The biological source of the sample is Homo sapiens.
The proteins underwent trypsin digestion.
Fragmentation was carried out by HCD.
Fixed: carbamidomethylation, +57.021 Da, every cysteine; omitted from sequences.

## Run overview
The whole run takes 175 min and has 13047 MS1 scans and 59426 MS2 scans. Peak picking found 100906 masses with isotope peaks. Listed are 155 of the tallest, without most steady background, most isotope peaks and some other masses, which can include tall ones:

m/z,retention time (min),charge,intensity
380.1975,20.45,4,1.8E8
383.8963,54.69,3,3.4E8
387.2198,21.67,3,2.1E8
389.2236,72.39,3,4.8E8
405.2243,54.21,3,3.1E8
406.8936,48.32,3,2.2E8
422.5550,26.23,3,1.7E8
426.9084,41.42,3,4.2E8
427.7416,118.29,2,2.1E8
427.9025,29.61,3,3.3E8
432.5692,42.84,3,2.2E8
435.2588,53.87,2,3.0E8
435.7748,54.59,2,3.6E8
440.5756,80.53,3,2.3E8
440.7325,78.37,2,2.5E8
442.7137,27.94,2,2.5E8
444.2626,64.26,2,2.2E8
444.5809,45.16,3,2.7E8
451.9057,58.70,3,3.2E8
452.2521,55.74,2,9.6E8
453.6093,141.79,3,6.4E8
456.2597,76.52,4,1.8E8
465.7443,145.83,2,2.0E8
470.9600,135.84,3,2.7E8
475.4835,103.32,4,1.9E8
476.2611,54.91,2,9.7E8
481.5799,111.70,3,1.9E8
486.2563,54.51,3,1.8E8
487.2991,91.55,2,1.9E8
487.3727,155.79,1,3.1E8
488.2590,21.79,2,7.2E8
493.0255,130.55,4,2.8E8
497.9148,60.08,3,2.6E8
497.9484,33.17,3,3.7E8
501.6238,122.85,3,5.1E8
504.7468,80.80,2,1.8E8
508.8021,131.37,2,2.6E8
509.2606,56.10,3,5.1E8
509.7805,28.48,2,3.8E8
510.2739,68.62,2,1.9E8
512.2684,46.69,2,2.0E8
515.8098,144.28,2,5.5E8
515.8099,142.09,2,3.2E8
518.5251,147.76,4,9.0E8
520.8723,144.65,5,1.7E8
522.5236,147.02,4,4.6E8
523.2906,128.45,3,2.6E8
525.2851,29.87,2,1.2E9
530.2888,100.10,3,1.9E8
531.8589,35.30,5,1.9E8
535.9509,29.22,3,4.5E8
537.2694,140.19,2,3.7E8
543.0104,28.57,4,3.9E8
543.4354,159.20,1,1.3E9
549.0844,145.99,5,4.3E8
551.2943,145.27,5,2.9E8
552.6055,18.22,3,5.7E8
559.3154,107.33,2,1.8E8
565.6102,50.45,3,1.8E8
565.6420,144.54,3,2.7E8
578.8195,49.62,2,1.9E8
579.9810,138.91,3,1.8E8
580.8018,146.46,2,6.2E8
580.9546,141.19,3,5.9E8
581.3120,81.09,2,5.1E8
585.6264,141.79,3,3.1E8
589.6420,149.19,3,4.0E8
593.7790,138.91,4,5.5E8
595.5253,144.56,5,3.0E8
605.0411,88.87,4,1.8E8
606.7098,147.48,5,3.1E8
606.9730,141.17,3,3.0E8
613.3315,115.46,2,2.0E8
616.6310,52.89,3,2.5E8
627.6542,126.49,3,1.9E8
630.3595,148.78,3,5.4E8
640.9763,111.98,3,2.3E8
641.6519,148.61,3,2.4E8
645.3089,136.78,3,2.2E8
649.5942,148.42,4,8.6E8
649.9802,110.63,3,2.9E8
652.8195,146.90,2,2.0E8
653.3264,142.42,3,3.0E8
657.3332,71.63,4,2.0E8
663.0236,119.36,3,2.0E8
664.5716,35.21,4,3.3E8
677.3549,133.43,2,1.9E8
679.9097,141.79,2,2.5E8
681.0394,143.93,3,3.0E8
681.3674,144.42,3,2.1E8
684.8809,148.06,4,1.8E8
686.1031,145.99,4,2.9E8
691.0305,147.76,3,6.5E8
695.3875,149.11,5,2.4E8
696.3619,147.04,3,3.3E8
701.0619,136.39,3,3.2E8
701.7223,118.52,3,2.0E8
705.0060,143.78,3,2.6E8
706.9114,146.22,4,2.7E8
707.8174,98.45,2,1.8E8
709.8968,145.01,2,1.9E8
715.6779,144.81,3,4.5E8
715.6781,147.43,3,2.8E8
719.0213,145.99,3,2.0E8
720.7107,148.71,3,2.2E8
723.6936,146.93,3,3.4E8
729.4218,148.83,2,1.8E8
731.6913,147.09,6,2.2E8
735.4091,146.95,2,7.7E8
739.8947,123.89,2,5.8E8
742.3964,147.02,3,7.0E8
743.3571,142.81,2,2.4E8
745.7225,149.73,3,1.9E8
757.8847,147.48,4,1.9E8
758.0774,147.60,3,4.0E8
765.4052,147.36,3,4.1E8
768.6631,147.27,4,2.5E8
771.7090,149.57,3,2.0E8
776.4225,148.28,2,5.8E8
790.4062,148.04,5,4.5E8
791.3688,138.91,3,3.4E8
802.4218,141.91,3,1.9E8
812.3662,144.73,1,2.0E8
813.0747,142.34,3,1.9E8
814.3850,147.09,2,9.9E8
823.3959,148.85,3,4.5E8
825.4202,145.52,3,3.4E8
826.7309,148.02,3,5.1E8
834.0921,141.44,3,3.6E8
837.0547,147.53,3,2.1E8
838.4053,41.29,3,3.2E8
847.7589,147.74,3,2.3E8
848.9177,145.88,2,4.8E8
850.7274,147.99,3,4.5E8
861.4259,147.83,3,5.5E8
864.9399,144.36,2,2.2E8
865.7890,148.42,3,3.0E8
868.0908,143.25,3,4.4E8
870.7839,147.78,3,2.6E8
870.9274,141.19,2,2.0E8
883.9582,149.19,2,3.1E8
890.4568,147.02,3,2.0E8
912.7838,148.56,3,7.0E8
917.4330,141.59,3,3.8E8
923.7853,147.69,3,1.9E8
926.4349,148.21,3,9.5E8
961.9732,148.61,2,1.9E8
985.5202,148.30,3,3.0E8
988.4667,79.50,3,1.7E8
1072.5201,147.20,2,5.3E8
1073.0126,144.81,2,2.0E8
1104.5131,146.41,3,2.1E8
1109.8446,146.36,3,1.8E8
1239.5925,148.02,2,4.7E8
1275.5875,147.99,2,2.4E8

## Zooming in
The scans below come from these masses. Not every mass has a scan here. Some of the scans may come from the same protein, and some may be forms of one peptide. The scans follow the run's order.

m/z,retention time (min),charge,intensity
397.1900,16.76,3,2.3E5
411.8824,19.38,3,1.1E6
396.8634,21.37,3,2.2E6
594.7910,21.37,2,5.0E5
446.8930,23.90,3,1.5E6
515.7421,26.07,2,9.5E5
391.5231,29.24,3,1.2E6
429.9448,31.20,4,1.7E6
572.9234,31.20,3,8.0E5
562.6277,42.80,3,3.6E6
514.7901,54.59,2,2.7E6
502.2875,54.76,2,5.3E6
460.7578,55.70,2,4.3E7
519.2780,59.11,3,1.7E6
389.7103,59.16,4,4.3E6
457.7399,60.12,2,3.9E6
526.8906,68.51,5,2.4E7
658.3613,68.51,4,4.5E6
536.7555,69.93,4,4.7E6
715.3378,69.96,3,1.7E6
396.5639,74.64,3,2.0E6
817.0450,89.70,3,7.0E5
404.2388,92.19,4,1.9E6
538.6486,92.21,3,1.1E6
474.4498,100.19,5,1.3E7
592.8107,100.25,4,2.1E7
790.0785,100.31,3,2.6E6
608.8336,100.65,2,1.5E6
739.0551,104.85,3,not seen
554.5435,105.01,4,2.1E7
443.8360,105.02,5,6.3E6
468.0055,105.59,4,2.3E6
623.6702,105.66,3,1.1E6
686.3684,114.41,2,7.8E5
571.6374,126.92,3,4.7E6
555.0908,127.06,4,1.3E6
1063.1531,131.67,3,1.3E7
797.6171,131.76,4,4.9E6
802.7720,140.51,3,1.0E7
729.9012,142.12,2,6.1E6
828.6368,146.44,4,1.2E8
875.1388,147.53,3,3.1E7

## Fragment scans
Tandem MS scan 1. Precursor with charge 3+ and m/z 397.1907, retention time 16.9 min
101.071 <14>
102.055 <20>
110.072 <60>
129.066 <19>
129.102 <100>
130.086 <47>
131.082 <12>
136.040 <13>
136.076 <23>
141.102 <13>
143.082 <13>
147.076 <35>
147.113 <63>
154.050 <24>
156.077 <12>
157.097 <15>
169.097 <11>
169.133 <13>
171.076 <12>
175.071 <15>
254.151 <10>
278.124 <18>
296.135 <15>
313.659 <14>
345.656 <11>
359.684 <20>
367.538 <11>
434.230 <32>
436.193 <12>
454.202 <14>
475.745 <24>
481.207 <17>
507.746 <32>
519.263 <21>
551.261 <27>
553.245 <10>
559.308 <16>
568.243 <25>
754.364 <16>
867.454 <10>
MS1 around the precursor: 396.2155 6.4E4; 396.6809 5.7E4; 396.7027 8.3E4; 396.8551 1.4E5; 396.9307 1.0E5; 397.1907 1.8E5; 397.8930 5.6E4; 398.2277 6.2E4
Plausible peptides:
1. SSM(+15.99)IQRYCK as its M+1 isotope	99%
Peak labels:
101.071: imm(Q)
129.102: y1-H2O
130.086: y1-NH3
136.076: imm(Y)
147.076: a2
147.113: y1
175.071: b2
313.659: y4++
434.230: y6++
475.745: y7-CH4SO++
507.746: y7++
519.263: y8-CH4SO++
551.261: y8++
754.364: y5
867.454: y6

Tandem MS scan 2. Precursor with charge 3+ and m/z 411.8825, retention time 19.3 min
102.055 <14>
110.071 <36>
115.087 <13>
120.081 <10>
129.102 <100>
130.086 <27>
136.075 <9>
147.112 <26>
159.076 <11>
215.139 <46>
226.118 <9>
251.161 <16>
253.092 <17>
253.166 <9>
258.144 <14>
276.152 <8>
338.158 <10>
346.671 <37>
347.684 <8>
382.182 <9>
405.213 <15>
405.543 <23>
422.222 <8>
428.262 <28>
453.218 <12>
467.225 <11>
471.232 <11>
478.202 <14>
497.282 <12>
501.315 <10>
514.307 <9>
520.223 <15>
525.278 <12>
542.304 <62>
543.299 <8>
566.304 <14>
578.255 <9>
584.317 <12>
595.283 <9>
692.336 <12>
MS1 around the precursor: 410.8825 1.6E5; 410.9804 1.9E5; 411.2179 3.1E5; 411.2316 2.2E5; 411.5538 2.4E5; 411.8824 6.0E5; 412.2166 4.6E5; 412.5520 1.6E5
Plausible peptides:
1. LRSANPQDHPV	99%
Peak labels:
110.071: imm(H)
215.139: y2
253.166: b2-NH3
338.158: y6-NH3++
346.671: y6++
428.262: b4
467.225: y4
478.202: internal PQDH
514.307: a5
525.278: b5-NH3
542.304: b5
578.255: y5-NH3
595.283: y5
692.336: y6

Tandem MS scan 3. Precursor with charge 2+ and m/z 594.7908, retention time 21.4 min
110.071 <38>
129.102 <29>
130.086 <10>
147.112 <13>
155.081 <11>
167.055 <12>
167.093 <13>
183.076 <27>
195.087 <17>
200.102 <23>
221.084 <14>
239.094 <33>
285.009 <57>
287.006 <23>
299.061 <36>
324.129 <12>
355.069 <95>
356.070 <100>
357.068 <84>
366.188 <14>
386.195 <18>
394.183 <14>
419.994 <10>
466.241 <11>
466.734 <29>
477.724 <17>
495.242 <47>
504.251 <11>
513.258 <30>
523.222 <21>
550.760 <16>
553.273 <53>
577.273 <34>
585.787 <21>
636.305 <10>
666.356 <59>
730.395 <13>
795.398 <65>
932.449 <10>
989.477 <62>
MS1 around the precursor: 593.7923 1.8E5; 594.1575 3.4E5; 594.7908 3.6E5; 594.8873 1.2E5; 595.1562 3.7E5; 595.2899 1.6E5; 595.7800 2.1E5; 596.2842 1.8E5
Plausible peptides:
1. AQGHELGASRY	99%
Peak labels:
110.071: imm(H)
167.093: internal GH-CO
183.076: b2-NH3
195.087: internal GH
200.102: b2
324.129: internal GHE
366.188: a4
394.183: b4
466.734: y8++
495.242: y9++
504.251: b10++
523.222: b5
550.760: y10-NH3++
553.273: y5
585.787: precursor-H2O++
636.305: b6
666.356: y6
795.398: y7
932.449: y8
989.477: y9

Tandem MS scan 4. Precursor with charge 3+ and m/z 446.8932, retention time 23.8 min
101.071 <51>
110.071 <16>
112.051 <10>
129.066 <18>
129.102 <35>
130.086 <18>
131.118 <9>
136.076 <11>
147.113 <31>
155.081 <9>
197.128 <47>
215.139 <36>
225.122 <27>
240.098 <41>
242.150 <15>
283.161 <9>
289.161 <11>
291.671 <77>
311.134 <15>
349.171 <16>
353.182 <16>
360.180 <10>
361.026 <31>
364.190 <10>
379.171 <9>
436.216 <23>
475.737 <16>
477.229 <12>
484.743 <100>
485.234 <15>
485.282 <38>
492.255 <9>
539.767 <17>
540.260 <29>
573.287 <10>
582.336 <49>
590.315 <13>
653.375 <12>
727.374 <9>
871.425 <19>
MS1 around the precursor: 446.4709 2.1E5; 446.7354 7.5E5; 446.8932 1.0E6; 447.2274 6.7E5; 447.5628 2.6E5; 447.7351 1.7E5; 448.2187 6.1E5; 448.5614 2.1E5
Plausible peptides:
1. ELQPGSHIQSDK	99%
Peak labels:
101.071: imm(Q)
110.071: imm(H)
129.102: y1-H2O
130.086: y1-NH3
147.113: y1
155.081: internal PG
215.139: a2
225.122: b2-H2O
242.150: internal LQ
349.171: y3
353.182: b3-H2O
364.190: y6++
379.171: internal PGSH
436.216: y8++
475.737: y9-H2O++
477.229: y4
484.743: y9++
492.255: internal PGSHI
539.767: y10-H2O++
540.260: y10-NH3++
573.287: y5-NH3
590.315: y5
727.374: y6
871.425: y8

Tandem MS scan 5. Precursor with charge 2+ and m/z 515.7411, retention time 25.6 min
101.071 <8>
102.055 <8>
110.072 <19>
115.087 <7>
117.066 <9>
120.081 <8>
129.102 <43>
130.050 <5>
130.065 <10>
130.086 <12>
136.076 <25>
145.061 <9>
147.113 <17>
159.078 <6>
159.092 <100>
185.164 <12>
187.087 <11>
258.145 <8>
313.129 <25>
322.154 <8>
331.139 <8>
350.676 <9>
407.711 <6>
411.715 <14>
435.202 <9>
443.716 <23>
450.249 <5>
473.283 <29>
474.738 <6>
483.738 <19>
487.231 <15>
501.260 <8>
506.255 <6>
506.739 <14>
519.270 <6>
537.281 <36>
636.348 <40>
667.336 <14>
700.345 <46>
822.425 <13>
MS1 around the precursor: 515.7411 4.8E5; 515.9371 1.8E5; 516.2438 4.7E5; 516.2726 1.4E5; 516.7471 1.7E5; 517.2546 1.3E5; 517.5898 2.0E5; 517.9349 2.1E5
Plausible peptides:
1. GSWYSM(+15.99)RK	99%
Peak labels:
117.066: a2
129.102: y1-H2O
130.086: y1-NH3
136.076: imm(Y)
145.061: b2
147.113: y1
159.092: imm(W)
313.129: b3-H2O
331.139: b3
350.676: y5++
411.715: y6-CH4SO++
435.202: y6-NH3++
443.716: y6++
450.249: y3
473.283: y4-CH4SO
487.231: y7++
506.739: precursor-H2O++
519.270: y4-H2O
537.281: y4
636.348: y5-CH4SO
700.345: y5
822.425: y6-CH4SO

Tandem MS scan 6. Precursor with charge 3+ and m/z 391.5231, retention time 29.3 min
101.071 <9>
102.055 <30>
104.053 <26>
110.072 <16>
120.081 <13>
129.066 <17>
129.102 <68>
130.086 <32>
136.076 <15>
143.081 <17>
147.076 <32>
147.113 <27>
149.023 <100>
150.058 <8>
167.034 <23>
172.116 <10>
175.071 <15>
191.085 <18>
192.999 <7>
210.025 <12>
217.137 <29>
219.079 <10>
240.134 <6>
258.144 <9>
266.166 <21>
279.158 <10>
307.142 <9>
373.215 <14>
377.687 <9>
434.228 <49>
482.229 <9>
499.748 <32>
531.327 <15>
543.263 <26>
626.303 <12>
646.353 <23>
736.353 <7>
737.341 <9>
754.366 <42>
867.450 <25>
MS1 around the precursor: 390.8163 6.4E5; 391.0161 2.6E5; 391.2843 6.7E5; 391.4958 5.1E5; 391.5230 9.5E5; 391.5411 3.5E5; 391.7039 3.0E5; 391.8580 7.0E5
Plausible peptides:
1. SSMIQRYCK	99%
Peak labels:
101.071: imm(Q)
104.053: imm(M)
129.102: y1-H2O
130.086: y1-NH3
136.076: imm(Y)
147.076: a2
147.113: y1
175.071: b2
191.085: internal SM-CO
219.079: internal SM
307.142: y2
377.687: y5++
434.228: y6++
499.748: y7++
543.263: y8++
626.303: y4
737.341: y5-NH3
754.366: y5
867.450: y6

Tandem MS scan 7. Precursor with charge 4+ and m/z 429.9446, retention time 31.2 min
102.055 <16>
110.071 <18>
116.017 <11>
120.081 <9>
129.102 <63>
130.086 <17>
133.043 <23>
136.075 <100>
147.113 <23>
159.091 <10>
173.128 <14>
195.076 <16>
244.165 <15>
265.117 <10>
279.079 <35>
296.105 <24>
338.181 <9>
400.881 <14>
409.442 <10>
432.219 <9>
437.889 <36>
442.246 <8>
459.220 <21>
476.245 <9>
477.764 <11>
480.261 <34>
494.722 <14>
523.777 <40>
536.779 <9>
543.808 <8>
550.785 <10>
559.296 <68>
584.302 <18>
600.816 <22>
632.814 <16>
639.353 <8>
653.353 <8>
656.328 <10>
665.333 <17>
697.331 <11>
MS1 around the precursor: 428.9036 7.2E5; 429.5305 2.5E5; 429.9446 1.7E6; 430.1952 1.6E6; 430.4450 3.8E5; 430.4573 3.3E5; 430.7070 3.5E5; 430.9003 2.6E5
Plausible peptides:
1. CYEM(+15.99)ASHLRRSQY	90%
Peak labels:
102.055: imm(E)
110.071: imm(H)
133.043: a1
136.075: imm(Y)
296.105: a2
338.181: internal SHL
480.261: y7++
523.777: y8++
550.785: y9-NH3++
559.296: y9++
600.816: y10-CH4SO++
632.814: y10++
665.333: y11-CH4SO++
697.331: y11++

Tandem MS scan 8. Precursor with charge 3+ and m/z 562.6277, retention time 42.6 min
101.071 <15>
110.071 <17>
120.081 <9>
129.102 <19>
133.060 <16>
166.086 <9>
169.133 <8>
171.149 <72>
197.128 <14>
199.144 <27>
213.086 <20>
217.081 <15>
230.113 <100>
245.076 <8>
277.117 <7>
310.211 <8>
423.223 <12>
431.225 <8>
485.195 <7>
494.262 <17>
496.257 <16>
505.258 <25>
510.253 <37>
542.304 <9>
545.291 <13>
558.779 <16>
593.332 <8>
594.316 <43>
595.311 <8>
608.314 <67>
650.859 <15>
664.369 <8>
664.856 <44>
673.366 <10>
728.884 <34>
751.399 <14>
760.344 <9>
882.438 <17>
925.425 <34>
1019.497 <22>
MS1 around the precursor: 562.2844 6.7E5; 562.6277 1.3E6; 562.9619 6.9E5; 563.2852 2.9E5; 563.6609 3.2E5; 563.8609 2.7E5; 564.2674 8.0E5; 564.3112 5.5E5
Plausible peptides:
1. LRSANPQDHPVIQPN	99%
Peak labels:
101.071: imm(Q)
110.071: imm(H)
133.060: y1
169.133: internal PV-CO
197.128: internal PV
213.086: y2-NH3
230.113: y2
310.211: internal PVI
510.253: b9++
542.304: b5
558.779: b10++
608.314: b11++
664.856: b12++
728.884: b13++
882.438: b8
1019.497: b9

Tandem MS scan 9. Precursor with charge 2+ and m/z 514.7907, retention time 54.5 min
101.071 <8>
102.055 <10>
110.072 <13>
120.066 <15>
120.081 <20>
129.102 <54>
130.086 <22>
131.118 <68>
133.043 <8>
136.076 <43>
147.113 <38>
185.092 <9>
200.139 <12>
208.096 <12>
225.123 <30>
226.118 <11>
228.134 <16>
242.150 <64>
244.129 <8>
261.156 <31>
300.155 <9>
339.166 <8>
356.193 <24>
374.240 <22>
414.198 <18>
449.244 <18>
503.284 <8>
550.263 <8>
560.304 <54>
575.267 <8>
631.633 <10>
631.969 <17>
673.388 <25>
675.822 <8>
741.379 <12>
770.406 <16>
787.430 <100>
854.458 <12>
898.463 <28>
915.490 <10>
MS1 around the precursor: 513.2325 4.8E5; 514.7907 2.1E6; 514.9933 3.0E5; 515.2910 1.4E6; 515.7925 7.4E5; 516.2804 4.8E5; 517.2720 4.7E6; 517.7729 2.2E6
Plausible peptides:
1. LQNLGELNK	99%
Peak labels:
101.071: imm(Q)
102.055: imm(E)
129.102: y1-H2O
130.086: y1-NH3
147.113: y1
200.139: internal NL-CO
225.123: b2-NH3
228.134: internal NL
242.150: b2
244.129: y2-NH3
261.156: y2
300.155: internal LGE
339.166: b3-NH3
356.193: b3
374.240: y3
414.198: internal NLGE
449.244: y8-H2O++
503.284: y4
560.304: y5
673.388: y6
770.406: y7-NH3
787.430: y7
898.463: y8-NH3
915.490: y8

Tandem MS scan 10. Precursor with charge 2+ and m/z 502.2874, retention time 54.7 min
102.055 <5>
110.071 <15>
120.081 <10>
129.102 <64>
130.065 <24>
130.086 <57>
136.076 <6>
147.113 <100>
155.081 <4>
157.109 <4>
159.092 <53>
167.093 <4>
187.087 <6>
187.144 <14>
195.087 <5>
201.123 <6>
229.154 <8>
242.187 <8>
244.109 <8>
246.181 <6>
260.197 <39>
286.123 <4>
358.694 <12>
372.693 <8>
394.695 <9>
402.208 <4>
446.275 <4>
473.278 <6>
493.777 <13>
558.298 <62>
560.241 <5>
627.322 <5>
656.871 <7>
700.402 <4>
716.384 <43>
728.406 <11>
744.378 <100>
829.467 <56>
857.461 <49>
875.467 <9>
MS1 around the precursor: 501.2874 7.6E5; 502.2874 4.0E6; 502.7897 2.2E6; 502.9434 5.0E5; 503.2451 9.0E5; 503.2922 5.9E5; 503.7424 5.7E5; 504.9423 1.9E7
Plausible peptides:
1. RGTSVGWLK	98%
Peak labels:
129.102: y1-H2O
130.086: y1-NH3
147.113: y1
159.092: imm(W)
242.187: y2-H2O
244.109: internal GW
260.197: y2
372.693: b7++
402.208: b4
446.275: y3
493.777: precursor-NH3++
558.298: b6
716.384: a7
744.378: b7
829.467: a8
857.461: b8

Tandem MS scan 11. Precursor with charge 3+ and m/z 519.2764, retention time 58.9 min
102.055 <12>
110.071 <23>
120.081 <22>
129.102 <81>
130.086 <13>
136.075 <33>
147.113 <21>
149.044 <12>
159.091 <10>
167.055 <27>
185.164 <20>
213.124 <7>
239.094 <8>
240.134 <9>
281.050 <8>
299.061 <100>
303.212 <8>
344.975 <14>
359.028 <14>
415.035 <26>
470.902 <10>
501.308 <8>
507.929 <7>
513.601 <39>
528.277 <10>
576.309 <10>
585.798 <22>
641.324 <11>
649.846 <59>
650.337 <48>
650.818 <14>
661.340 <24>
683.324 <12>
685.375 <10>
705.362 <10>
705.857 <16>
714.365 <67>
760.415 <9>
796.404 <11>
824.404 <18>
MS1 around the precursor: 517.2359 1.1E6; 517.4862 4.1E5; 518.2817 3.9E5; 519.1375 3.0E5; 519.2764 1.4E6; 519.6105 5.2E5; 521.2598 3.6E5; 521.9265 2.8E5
Plausible peptides:
1. WDRPQIVCTKPR	90%
Peak labels:
159.091: imm(W)
501.308: y4
513.601: precursor-NH3+++
661.340: y5
683.324: b5
685.375: y11++
760.415: y6
796.404: b6

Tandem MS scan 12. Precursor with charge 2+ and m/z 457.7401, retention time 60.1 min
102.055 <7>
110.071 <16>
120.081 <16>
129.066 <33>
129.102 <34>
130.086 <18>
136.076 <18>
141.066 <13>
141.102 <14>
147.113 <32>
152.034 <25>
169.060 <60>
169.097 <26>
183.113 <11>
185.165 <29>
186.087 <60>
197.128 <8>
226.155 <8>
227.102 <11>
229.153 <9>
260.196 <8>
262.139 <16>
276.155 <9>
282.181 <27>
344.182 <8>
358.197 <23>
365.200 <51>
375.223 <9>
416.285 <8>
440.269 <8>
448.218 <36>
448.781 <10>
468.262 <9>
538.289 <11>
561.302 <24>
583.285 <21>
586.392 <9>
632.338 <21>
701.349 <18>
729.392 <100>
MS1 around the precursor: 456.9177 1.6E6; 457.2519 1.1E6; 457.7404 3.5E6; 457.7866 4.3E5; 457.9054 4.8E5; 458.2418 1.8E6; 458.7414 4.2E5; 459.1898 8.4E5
Plausible peptides:
1. GQPALWDK	99%
Peak labels:
129.102: y1-H2O
130.086: y1-NH3
141.102: internal PA-CO
147.113: y1
169.060: b2-NH3
169.097: internal PA
186.087: b2
262.139: y2
282.181: internal PAL
365.200: y6++
448.218: y3
468.262: internal PALW
561.302: y4
583.285: internal PALWD
632.338: y5
729.392: y6

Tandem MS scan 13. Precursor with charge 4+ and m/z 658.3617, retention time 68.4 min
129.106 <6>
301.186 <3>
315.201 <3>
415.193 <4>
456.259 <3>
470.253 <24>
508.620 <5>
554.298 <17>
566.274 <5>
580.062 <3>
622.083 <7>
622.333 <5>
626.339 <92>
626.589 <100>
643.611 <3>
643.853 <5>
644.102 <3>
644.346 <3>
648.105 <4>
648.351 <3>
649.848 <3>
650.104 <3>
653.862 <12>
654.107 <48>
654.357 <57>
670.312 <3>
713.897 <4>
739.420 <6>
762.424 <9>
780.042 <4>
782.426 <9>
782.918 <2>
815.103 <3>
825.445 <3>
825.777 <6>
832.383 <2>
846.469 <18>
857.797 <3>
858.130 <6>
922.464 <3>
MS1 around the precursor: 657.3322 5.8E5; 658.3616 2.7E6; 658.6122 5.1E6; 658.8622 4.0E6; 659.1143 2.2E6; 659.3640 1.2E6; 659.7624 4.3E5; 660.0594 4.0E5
Plausible peptides:
1. REEAPSLRPAPPPISGGGYRARPAK	90%
Peak labels:
315.201: y3
415.193: b3
470.253: b8++
508.620: y15+++
554.298: b10++
653.862: precursor-H2O++++
654.107: precursor-NH3++++
654.357: precursor-NH3++++ isotope
670.312: b6
713.897: y14++
739.420: y22+++
762.424: y15++
782.426: y23+++
825.445: y24+++
825.777: y24+++ isotope
846.469: y17++
922.464: b8-NH3

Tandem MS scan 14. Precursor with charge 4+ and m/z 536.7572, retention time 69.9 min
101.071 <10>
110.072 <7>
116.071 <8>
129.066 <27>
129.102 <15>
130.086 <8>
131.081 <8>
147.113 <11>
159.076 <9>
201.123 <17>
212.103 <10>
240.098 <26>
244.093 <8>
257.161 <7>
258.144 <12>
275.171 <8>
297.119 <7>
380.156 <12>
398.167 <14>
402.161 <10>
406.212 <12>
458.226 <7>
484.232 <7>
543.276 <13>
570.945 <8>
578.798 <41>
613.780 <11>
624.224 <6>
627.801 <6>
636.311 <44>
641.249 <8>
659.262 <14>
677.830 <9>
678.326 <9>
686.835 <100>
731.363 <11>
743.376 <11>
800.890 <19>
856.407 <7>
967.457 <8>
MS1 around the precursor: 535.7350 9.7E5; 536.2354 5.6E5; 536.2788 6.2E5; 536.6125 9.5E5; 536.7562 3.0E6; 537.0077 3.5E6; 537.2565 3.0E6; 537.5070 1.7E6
Plausible peptides:
1. EQGTQDITDASERGLHMQK	99%
Peak labels:
101.071: imm(Q)
110.072: imm(H)
129.102: y1-H2O
130.086: y1-NH3
131.081: internal GT-CO
147.113: y1
159.076: internal GT
240.098: b2-H2O
244.093: internal QD
257.161: y2-H2O
258.144: y2-NH3
275.171: y2
297.119: b3-H2O
398.167: b4-H2O
402.161: internal GTQD
406.212: y3
458.226: y12+++
578.798: y10++
627.801: y11-NH3++
636.311: y11++
641.249: b6-H2O
659.262: b6
677.830: y12-H2O++
678.326: y12-NH3++
686.835: y12++
743.376: y13++
800.890: y14++
856.407: y15-NH3++

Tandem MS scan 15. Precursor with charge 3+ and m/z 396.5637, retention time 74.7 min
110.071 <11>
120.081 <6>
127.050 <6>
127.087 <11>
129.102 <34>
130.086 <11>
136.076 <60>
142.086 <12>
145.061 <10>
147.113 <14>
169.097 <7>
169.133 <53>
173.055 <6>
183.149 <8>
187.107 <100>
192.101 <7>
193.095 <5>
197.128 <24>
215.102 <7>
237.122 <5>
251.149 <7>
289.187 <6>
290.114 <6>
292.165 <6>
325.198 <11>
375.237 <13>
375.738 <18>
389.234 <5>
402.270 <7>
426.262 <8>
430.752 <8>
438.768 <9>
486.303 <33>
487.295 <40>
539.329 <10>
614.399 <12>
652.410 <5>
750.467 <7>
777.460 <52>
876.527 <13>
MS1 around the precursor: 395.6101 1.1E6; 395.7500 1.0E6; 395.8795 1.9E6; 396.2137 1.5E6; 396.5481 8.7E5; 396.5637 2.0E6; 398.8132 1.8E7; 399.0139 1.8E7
Plausible peptides:
1. DVPVYKPRTL	99%
Peak labels:
136.076: imm(Y)
169.133: internal VP-CO
187.107: a2
197.128: internal VP
215.102: b2
292.165: internal YK
325.198: y8+++
389.234: y6++
438.768: y7++
486.303: y4
487.295: y8++
614.399: y5
777.460: y6
876.527: y7

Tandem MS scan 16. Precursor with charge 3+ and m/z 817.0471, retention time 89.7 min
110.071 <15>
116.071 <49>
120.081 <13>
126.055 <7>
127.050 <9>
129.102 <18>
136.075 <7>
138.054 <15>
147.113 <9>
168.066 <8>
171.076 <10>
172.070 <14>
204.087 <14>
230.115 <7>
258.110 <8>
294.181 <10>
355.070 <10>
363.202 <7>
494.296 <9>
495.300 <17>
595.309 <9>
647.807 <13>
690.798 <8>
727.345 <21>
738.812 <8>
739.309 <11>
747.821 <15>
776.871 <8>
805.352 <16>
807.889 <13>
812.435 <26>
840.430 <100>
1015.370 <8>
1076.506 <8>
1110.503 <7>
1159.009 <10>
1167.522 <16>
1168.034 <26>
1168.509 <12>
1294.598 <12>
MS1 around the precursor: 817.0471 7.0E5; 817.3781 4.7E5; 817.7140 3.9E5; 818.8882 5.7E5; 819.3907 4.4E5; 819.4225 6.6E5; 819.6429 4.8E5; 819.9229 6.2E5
Plausible peptides:
1. RLNDNGGLPPVSVDTEESHDSNP	60%
Peak labels:
110.071: imm(H)
116.071: y1
172.070: internal NG
230.115: y2
294.181: internal PPV
595.309: internal PPVSVD
727.345: b7
747.821: y14-H2O++
805.352: y15++
812.435: a8
840.430: b8
1110.503: b21++
1159.009: b22-NH3++
1167.522: b22++
1168.034: b22++ isotope

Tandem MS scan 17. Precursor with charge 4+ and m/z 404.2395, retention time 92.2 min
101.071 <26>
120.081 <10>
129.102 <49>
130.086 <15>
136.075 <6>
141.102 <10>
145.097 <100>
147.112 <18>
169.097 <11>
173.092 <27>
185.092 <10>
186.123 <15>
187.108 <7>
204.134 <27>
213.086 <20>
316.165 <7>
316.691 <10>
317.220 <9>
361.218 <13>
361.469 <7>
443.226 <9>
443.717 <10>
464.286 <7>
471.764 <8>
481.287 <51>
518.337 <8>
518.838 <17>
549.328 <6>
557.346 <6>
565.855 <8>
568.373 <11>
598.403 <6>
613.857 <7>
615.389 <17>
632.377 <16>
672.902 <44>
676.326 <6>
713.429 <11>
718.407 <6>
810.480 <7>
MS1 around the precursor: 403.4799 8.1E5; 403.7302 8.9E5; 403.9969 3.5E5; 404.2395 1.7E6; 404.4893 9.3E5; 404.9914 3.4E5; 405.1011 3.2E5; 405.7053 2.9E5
Plausible peptides:
1. TAPDVLRTKPAFIGK	99%
Peak labels:
120.081: imm(F)
129.102: y1-H2O
130.086: y1-NH3
141.102: internal AP-CO
145.097: a2
147.112: y1
169.097: internal AP
173.092: b2
185.092: internal PD-CO
186.123: y2-H2O
187.108: y2-NH3
204.134: y2
213.086: internal PD
316.165: internal PAF
316.691: y6++
317.220: y3
361.218: y13++++
361.469: y13++++ isotope
464.286: y4
481.287: y13+++
557.346: y10-NH3++
565.855: y10++
615.389: y11++
632.377: y6
672.902: y12++

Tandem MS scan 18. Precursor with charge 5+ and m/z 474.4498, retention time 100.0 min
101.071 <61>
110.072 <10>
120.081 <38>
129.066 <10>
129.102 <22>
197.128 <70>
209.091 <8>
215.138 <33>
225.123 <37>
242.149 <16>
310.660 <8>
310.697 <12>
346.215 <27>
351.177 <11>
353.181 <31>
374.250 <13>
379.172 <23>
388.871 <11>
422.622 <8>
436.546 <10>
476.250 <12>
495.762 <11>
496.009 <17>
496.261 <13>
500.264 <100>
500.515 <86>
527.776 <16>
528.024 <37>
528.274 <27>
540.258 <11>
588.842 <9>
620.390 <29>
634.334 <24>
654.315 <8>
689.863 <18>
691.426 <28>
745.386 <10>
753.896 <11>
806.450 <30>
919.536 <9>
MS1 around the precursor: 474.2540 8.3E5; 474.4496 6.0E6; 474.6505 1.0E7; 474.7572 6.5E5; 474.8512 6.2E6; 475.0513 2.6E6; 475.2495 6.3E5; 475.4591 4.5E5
Plausible peptides:
1. ELQPGSHIQSDKEIDAFVRAK	90%
Peak labels:
101.071: imm(Q)
110.072: imm(H)
120.081: imm(F)
129.102: y1-H2O
215.138: a2
225.123: b2-H2O
310.697: y5++
346.215: y6++
353.181: b3-H2O
374.250: y3
379.172: internal PGSH
588.842: y10++
620.390: y5
634.334: y17+++
689.863: y12++
691.426: y6
745.386: y13-NH3++
753.896: y13++
806.450: y7
919.536: y8

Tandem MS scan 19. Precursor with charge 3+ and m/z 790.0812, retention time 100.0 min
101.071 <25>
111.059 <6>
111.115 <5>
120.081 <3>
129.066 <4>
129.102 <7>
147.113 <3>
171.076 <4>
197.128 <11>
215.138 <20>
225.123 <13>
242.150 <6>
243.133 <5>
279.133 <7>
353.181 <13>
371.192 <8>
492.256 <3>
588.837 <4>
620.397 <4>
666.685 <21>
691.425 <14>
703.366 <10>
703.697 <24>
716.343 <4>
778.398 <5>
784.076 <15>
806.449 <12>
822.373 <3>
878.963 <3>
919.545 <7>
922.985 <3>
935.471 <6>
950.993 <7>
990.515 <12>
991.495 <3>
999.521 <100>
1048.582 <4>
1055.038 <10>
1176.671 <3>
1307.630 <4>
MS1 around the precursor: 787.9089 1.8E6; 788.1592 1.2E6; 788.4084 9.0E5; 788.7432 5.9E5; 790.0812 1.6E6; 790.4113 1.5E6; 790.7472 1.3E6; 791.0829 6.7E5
Same neutral mass as scan 18, at another charge and at about the same time. Recurring here: that scan's y5, y6, y7, y8 and y10++.
Plausible peptides:
1. ELQPGSHIQSDKEIDAFVRAK	99%
Peak labels:
101.071: imm(Q)
120.081: imm(F)
129.102: y1-H2O
147.113: y1
215.138: a2
225.123: b2-H2O
242.150: internal LQ
243.133: b2
353.181: b3-H2O
371.192: b3
492.256: internal PGSHI
588.837: y10++
620.397: y5
666.685: y18+++
691.425: y6
716.343: b13-H2O++
784.076: precursor-H2O+++
806.449: y7
878.963: y15++
919.545: y8
950.993: y17++
990.515: b9
999.521: y18++
1048.582: y9
1055.038: y19-NH3++
1176.671: y10

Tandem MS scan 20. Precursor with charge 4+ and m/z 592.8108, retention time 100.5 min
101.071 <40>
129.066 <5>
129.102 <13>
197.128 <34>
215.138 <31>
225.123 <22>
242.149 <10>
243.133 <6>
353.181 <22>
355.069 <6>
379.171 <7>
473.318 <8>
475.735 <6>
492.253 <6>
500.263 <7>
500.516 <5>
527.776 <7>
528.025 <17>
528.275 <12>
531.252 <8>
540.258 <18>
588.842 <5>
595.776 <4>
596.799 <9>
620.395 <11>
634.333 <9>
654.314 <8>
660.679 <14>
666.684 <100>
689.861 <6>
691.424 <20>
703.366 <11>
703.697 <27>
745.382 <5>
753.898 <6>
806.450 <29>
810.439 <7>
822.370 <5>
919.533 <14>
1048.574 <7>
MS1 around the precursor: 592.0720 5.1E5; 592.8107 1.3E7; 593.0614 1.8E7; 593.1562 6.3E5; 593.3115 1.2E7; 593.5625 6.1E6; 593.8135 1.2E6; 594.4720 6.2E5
The same neutral mass as scan 18, at another charge and at about the same time. Shared peaks include that scan's y6, y7, y8, y10++, y13++ and y17+++.
Plausible peptides:
1. ELQPGSHIQSDKEIDAFVRAK	99%
Peak labels:
101.071: imm(Q)
129.102: y1-H2O
215.138: a2
225.123: b2-H2O
242.149: internal LQ
243.133: b2
353.181: b3-H2O
379.171: internal PGSH
473.318: y4
492.253: internal PGSHI
500.263: y18++++
500.516: y18++++ isotope
588.842: y10++
634.333: y17+++
666.684: y18+++
691.424: y6
745.382: y13-NH3++
753.898: y13++
806.450: y7
810.439: y14++
919.533: y8
1048.574: y9

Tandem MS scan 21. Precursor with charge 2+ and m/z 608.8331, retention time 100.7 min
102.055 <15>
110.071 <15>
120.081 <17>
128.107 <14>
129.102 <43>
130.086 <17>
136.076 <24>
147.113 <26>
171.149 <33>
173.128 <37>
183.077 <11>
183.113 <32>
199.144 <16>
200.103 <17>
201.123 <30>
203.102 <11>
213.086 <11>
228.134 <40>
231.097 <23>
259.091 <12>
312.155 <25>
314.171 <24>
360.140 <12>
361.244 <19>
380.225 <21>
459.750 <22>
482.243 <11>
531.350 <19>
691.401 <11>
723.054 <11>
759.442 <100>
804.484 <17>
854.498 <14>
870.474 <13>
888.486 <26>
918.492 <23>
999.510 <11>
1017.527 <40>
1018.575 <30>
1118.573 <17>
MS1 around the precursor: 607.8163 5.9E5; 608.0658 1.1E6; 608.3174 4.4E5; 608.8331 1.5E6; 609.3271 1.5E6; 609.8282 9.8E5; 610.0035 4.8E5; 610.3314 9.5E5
Plausible peptides:
1. LNAPTIM(+15.99)IAEK	55%
2. LNAP(+15.99)TIMIAEK	10%
Peak labels (top candidate):
102.055: imm(E)
129.102: y1-H2O
130.086: y1-NH3
147.113: y1
228.134: b2
459.750: y8++
854.498: y8-CH4SO
870.474: b8
918.492: y8

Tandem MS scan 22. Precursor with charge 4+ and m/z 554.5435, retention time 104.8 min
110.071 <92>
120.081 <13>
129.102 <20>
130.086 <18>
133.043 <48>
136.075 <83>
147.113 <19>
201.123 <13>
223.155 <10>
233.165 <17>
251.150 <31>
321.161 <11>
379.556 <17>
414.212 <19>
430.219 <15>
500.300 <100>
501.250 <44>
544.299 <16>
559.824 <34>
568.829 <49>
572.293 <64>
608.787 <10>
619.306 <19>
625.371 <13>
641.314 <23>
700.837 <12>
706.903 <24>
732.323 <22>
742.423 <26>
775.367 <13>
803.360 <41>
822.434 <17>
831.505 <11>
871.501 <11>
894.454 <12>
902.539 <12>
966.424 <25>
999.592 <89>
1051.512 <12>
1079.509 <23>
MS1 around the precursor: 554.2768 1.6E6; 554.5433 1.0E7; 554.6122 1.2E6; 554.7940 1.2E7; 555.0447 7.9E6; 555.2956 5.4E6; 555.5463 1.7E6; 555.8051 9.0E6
Plausible peptides:
1. RWSAACAYLHPALSRTNLK	99%
Peak labels:
110.071: imm(H)
129.102: y1-H2O
130.086: y1-NH3
133.043: imm(C(cam))
136.075: imm(Y)
147.113: y1
201.123: internal LS
223.155: internal LH-CO
251.150: internal LH
379.556: y10+++
414.212: internal YLH
430.219: b3
500.300: y9++
544.299: a5
559.824: y10-H2O++
568.829: y10++
572.293: b5
608.787: b10++
625.371: y11++
706.903: y12++
732.323: b6
742.423: y13++
775.367: a7
803.360: b7
822.434: y14++
831.505: y7
902.539: y8
966.424: b8
999.592: y9
1051.512: a9
1079.509: b9

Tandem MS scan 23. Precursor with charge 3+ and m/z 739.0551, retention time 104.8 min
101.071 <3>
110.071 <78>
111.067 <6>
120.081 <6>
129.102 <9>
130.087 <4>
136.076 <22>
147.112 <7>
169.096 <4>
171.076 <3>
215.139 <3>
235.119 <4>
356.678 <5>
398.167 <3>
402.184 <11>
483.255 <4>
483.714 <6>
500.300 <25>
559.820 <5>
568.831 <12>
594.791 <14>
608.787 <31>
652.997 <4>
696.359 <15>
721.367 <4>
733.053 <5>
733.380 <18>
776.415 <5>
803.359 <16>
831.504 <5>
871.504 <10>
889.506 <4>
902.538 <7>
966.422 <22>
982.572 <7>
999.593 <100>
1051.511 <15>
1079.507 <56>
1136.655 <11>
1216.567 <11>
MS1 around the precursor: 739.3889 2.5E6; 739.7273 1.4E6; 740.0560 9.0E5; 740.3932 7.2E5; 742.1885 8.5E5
Same neutral mass as scan 22, in a different charge state and at about the same time. Recurring here: scan 22's b9, b10++, y1, y7, y8, y9, y9++ and y10++.
Plausible peptides:
1. RWSAACAYLHPALSRTNLK	90%
Peak labels:
110.071: imm(H)
129.102: y1-H2O
130.087: y1-NH3
136.076: imm(Y)
147.112: y1
169.096: internal PA
235.119: internal HP
402.184: b7++
483.714: b8++
500.300: y9++
559.820: y10-H2O++
568.831: y10++
608.787: b10++
733.053: precursor-H2O+++
733.380: precursor-NH3+++
803.359: b7
831.504: y7
902.538: y8
966.422: b8
982.572: y9-NH3
999.593: y9
1051.511: a9
1079.507: b9
1136.655: y10
1216.567: b10

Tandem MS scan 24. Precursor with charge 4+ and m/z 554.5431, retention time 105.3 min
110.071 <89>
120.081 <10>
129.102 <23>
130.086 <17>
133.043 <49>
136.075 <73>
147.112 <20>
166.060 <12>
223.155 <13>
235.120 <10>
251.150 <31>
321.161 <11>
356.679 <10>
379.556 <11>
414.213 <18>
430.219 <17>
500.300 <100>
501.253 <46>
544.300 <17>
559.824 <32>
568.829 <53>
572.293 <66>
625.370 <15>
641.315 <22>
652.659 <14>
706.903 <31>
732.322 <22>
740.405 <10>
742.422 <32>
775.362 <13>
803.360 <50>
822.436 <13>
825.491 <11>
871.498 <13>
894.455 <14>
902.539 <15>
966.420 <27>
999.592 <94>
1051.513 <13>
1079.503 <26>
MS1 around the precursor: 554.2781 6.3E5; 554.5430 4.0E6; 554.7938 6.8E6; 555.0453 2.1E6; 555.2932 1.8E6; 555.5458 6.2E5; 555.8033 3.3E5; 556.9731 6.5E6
Same neutral mass as scan 23, in a different charge state and at about the same time. The peaks in common include that scan's b7, b8, b9, y1, y8, y9, y9++ and y10++.
Plausible peptides:
1. RWSAACAYLHPALSRTNLK	99%
Peak labels:
110.071: imm(H)
129.102: y1-H2O
130.086: y1-NH3
133.043: imm(C(cam))
136.075: imm(Y)
147.112: y1
223.155: internal LH-CO
235.120: internal HP
251.150: internal LH
379.556: y10+++
414.213: internal YLH
430.219: b3
500.300: y9++
501.253: b4
544.300: a5
559.824: y10-H2O++
568.829: y10++
572.293: b5
625.370: y11++
652.659: b17+++
706.903: y12++
732.322: b6
742.422: y13++
775.362: a7
803.360: b7
822.436: y14++
902.539: y8
966.420: b8
999.592: y9
1051.513: a9
1079.503: b9

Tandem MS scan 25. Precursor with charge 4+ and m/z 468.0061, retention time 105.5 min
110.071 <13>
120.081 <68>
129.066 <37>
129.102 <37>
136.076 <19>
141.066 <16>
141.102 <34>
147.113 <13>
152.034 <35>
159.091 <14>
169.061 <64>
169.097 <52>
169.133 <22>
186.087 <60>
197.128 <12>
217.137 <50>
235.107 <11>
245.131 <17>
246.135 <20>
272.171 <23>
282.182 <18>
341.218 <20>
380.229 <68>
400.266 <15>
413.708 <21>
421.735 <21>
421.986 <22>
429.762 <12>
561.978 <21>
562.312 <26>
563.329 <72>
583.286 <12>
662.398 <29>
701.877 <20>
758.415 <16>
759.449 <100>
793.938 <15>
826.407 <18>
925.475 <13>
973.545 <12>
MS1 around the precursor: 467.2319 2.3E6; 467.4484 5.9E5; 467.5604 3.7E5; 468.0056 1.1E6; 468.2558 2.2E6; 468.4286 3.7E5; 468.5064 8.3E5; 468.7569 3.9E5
Plausible peptides:
1. GQPALWDKDVPVYKPR	99%
Peak labels:
136.076: imm(Y)
141.102: internal PA-CO
159.091: imm(W)
169.061: b2-NH3
169.097: internal PA
169.133: internal VP-CO
186.087: b2
197.128: internal VP
272.171: y2
282.182: internal PAL
380.229: y6++
400.266: y3
421.735: y14++++
421.986: y14++++ isotope
429.762: y7++
561.978: y14+++
562.312: y14+++ isotope
563.329: y4
583.286: internal PALWD
662.398: y5
701.877: y11++
758.415: y12++
759.449: y6
793.938: y13++
973.545: y8

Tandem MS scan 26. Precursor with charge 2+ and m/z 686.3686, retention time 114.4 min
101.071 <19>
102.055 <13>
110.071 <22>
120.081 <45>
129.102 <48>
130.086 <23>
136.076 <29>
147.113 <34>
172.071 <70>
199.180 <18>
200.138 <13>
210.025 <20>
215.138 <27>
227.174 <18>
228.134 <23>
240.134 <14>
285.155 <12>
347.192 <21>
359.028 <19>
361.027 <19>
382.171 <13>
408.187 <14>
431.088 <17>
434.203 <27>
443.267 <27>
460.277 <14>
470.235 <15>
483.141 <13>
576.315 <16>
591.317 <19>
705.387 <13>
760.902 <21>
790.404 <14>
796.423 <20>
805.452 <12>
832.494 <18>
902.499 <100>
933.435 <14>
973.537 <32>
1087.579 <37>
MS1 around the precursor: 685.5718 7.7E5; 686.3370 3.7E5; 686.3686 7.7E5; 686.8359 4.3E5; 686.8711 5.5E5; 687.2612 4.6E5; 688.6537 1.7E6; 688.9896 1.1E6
Plausible peptides:
1. GNLNAPTIMIAEK	99%
Peak labels:
102.055: imm(E)
129.102: y1-H2O
130.086: y1-NH3
147.113: y1
172.071: b2
200.138: internal NL-CO
215.138: internal TI
228.134: internal NL
285.155: b3
347.192: y3
382.171: b4-NH3
460.277: y4
470.235: b5
591.317: y5
805.452: y7
902.499: y8
973.537: y9
1087.579: y10

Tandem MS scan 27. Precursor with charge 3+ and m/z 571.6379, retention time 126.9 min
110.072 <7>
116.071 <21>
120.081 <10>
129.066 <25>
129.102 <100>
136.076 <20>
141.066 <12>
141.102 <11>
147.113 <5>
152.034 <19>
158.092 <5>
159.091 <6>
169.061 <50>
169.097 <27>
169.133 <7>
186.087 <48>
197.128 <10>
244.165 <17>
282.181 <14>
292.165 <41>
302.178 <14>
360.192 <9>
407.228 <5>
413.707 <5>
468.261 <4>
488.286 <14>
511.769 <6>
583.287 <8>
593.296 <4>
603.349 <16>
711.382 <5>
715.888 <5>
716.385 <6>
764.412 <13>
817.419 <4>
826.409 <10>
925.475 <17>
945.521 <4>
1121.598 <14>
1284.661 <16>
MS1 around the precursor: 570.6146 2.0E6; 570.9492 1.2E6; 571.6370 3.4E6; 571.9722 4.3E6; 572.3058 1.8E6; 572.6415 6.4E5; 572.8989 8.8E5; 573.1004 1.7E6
Compared with scan 25, the neutral mass is about 156.10 Da lighter. The peaks in common include scan 25's b2. Shifted by that mass, divided by the ion's charge: that scan's y2 to 116.071 (y1 here), y3 to 244.165 (y2 here), y4 to 407.228 (y3 here), y6 to 603.349 (y5 here), y6++ to 302.178 (y5++ here).
Plausible peptides:
1. GQPALWDKDVPVYKP	90%
Peak labels:
116.071: y1
136.076: imm(Y)
158.092: a2
159.091: imm(W)
169.061: b2-NH3
186.087: b2
244.165: y2
282.181: internal PAL
302.178: y5++
360.192: internal PVY
407.228: y3
468.261: internal PALW
488.286: y4-H2O
583.287: internal PALWD
603.349: y5
711.382: internal PALWDK
715.888: y12++
716.385: y12++ isotope
764.412: y13++

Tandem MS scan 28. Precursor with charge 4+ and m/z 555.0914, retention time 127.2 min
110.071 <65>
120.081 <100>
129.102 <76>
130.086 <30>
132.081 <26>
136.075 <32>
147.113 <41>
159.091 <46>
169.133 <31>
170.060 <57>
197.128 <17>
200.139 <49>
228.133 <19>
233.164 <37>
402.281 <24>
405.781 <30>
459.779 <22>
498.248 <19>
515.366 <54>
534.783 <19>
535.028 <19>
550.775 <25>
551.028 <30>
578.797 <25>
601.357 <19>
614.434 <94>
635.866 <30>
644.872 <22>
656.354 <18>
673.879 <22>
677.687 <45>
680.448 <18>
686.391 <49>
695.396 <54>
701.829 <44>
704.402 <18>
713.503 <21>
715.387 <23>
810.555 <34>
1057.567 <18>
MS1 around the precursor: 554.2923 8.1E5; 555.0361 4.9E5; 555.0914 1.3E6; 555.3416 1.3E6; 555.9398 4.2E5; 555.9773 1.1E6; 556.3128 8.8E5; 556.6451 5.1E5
Plausible peptides:
1. LSRLPLHTLTSSTPVVLVRK	90%
Peak labels:
110.071: imm(H)
129.102: y1-H2O
130.086: y1-NH3
147.113: y1
402.281: y3
405.781: y7++
459.779: b8++
515.366: y4
601.357: b11-H2O++
614.434: y5
644.872: b12-H2O++
680.448: b6
695.396: b13-H2O++
704.402: b13++
713.503: y6
810.555: y7

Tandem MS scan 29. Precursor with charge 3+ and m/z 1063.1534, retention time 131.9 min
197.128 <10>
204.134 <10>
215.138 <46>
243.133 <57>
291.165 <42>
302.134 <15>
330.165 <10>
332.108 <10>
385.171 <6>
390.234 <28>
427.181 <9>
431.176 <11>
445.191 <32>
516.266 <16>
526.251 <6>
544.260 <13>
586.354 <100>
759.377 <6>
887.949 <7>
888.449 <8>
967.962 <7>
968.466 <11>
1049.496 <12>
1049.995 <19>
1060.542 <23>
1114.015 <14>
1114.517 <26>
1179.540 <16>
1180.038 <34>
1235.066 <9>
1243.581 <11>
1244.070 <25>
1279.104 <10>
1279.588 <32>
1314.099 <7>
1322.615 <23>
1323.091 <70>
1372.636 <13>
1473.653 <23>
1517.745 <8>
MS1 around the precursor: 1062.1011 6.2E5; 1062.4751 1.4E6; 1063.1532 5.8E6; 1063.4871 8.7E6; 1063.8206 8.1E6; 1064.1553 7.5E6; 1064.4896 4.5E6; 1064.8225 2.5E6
Plausible peptides:
1. LESDVSAQMEYCRTPCTVSCNIPVVSGK	99%
Peak labels:
197.128: internal PV
204.134: y2
215.138: a2
243.133: b2
291.165: y3
302.134: internal SDV
330.165: b3
332.108: internal ESD
390.234: y4
427.181: b4-H2O
431.176: internal ESDV
445.191: b4
516.266: a5
526.251: b5-H2O
544.260: b5
586.354: y6
759.377: y14++
887.949: y16++
888.449: y16++ isotope
967.962: y17++
968.466: y17++ isotope
1049.496: y18++
1049.995: y18++ isotope
1060.542: y10
1114.015: y19++
1114.517: y19++ isotope
1179.540: y20++
1180.038: y20++ isotope
1517.745: y14

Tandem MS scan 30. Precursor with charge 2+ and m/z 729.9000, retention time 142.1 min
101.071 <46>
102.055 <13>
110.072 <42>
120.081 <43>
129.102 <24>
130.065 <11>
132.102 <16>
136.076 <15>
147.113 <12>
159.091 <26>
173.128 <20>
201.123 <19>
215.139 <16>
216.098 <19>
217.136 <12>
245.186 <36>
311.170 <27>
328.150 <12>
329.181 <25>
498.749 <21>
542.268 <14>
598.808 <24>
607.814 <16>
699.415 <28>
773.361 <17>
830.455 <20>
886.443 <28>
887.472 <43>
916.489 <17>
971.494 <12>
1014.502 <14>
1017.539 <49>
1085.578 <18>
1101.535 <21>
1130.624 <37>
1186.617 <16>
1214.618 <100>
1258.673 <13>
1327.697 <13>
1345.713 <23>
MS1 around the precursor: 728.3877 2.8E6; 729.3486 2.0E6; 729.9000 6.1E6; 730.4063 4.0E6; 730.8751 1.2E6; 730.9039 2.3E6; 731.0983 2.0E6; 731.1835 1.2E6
Plausible peptides:
1. ISQLTRMGPTELL	99%
Peak labels:
101.071: imm(Q)
102.055: imm(E)
132.102: y1
173.128: a2
201.123: b2
215.139: internal LT
216.098: internal SQ
245.186: y2
311.170: b3-H2O
328.150: internal PTE
329.181: b3
598.808: b11-H2O++
607.814: b11++
699.415: b6
830.455: b7
887.472: b8
916.489: y8
1017.539: y9
1085.578: b10
1130.624: y10
1186.617: a11
1214.618: b11
1258.673: y11
1327.697: b12
1345.713: y12

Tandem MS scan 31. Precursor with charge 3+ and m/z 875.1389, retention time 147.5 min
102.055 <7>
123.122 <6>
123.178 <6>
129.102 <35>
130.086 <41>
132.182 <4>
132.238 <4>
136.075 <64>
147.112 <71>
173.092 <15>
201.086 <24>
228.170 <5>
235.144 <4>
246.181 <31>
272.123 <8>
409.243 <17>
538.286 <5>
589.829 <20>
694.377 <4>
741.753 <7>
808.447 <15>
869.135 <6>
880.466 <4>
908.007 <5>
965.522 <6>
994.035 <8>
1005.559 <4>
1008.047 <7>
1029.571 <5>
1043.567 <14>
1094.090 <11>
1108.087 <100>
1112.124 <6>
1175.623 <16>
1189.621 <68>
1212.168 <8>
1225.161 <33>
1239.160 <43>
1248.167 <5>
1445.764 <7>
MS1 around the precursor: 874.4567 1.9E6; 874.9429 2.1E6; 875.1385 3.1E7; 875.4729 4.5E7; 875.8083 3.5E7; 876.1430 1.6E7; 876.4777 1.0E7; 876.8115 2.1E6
Plausible peptides:
1. AEAETLVSRVLFEGTRAVGVEYVK	90%
Peak labels:
102.055: imm(E)
129.102: y1-H2O
130.086: y1-NH3
136.075: imm(Y)
147.112: y1
173.092: a2
201.086: b2
228.170: y2-H2O
246.181: y2
272.123: b3
409.243: y3
538.286: y4
589.829: y11++
694.377: y6
808.447: y22+++
869.135: precursor-H2O+++
880.466: b16++
965.522: b18++
994.035: b19++
1043.567: b20++
1108.087: b21++
1112.124: y20++
1189.621: b22++
1212.168: y22++
1239.160: b23++
1445.764: b13

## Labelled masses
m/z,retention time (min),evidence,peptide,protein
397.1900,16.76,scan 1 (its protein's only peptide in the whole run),SSM(+15.99)IQRYCK as its M+1 isotope,RAB23 (rests on one peptide)
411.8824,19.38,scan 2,LRSANPQDHPV,CHDH
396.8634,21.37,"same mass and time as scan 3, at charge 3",AQGHELGASRY,CHDH
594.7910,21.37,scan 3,AQGHELGASRY,CHDH
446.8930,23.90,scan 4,ELQPGSHIQSDK,CHDH
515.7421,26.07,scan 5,GSWYSM(+15.99)RK,FGB
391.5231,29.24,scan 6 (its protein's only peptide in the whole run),SSMIQRYCK,RAB23 (rests on one peptide)
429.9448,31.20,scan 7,CYEM(+15.99)ASHLRRSQY,PFN1
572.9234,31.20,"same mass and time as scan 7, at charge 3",CYEM(+15.99)ASHLRRSQY,PFN1
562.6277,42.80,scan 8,LRSANPQDHPVIQPN,CHDH
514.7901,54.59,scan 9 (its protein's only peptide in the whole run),LQNLGELNK,SESN1 (rests on one peptide)
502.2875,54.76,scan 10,RGTSVGWLK,CHDH
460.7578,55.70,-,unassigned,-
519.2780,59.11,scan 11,WDRPQIVCTKPR,NCAN
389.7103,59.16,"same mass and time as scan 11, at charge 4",WDRPQIVCTKPR,NCAN
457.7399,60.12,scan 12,GQPALWDK,CHDH
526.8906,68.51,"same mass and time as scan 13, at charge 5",REEAPSLRPAPPPISGGGYRARPAK,FGB
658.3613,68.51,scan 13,REEAPSLRPAPPPISGGGYRARPAK,FGB
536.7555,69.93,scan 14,EQGTQDITDASERGLHMQK,NCAN
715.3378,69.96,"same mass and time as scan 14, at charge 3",EQGTQDITDASERGLHMQK,NCAN
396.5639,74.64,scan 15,DVPVYKPRTL,CHDH
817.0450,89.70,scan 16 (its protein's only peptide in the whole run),RLNDNGGLPPVSVDTEESHDSNP (uncertain),"SEPTIN3, if the peptide is right (rests on one peptide)"
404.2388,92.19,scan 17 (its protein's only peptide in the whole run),TAPDVLRTKPAFIGK,PTPRD (rests on one peptide)
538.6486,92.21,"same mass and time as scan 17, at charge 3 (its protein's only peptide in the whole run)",TAPDVLRTKPAFIGK,PTPRD (rests on one peptide)
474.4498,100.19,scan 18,ELQPGSHIQSDKEIDAFVRAK,CHDH
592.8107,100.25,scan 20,ELQPGSHIQSDKEIDAFVRAK,CHDH
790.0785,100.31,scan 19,ELQPGSHIQSDKEIDAFVRAK,CHDH
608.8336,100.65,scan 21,LNAPTIM(+15.99)IAEK (uncertain),"CHDH, if the peptide is right"
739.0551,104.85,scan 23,RWSAACAYLHPALSRTNLK,CHDH
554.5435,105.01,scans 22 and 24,RWSAACAYLHPALSRTNLK,CHDH
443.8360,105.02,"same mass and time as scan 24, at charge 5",RWSAACAYLHPALSRTNLK,CHDH
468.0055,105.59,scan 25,GQPALWDKDVPVYKPR,CHDH
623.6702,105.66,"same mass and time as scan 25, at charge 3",GQPALWDKDVPVYKPR,CHDH
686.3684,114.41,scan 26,GNLNAPTIMIAEK,CHDH
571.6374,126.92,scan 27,GQPALWDKDVPVYKP,CHDH
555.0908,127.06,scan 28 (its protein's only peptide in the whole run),LSRLPLHTLTSSTPVVLVRK,TMEM11 (rests on one peptide)
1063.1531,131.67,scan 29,LESDVSAQMEYCRTPCTVSCNIPVVSGK,FGB
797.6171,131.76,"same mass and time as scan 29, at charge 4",LESDVSAQMEYCRTPCTVSCNIPVVSGK,FGB
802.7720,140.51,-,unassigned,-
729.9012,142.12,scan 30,ISQLTRMGPTELL,FGB
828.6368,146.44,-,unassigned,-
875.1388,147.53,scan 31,AEAETLVSRVLFEGTRAVGVEYVK,CHDH

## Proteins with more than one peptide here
- Scans 2, 3, 4, 8, 10, 12, 15, 18, 19, 20, 22, 23, 24, 25, 26, 27 and 31: 13 peptides of Choline dehydrogenase, mitochondrial (CHDH, Q8NE62). These scans cover residues 170-180, 237-279, 428-451, 485-505, 554-566 and 573-590 of its 594 residues. Scan 21 may belong here too.
- Scans 5, 13, 29 and 30: 4 peptides of Fibrinogen beta chain (FGB, P02675). These scans cover residues 53-77, 212-239, 329-341 and 472-479 of its 491 residues.
- Scans 11 and 14: 2 peptides of Neurocan core protein (NCAN, O14594). These scans cover residues 23-41 and 1264-1275 of its 1321 residues.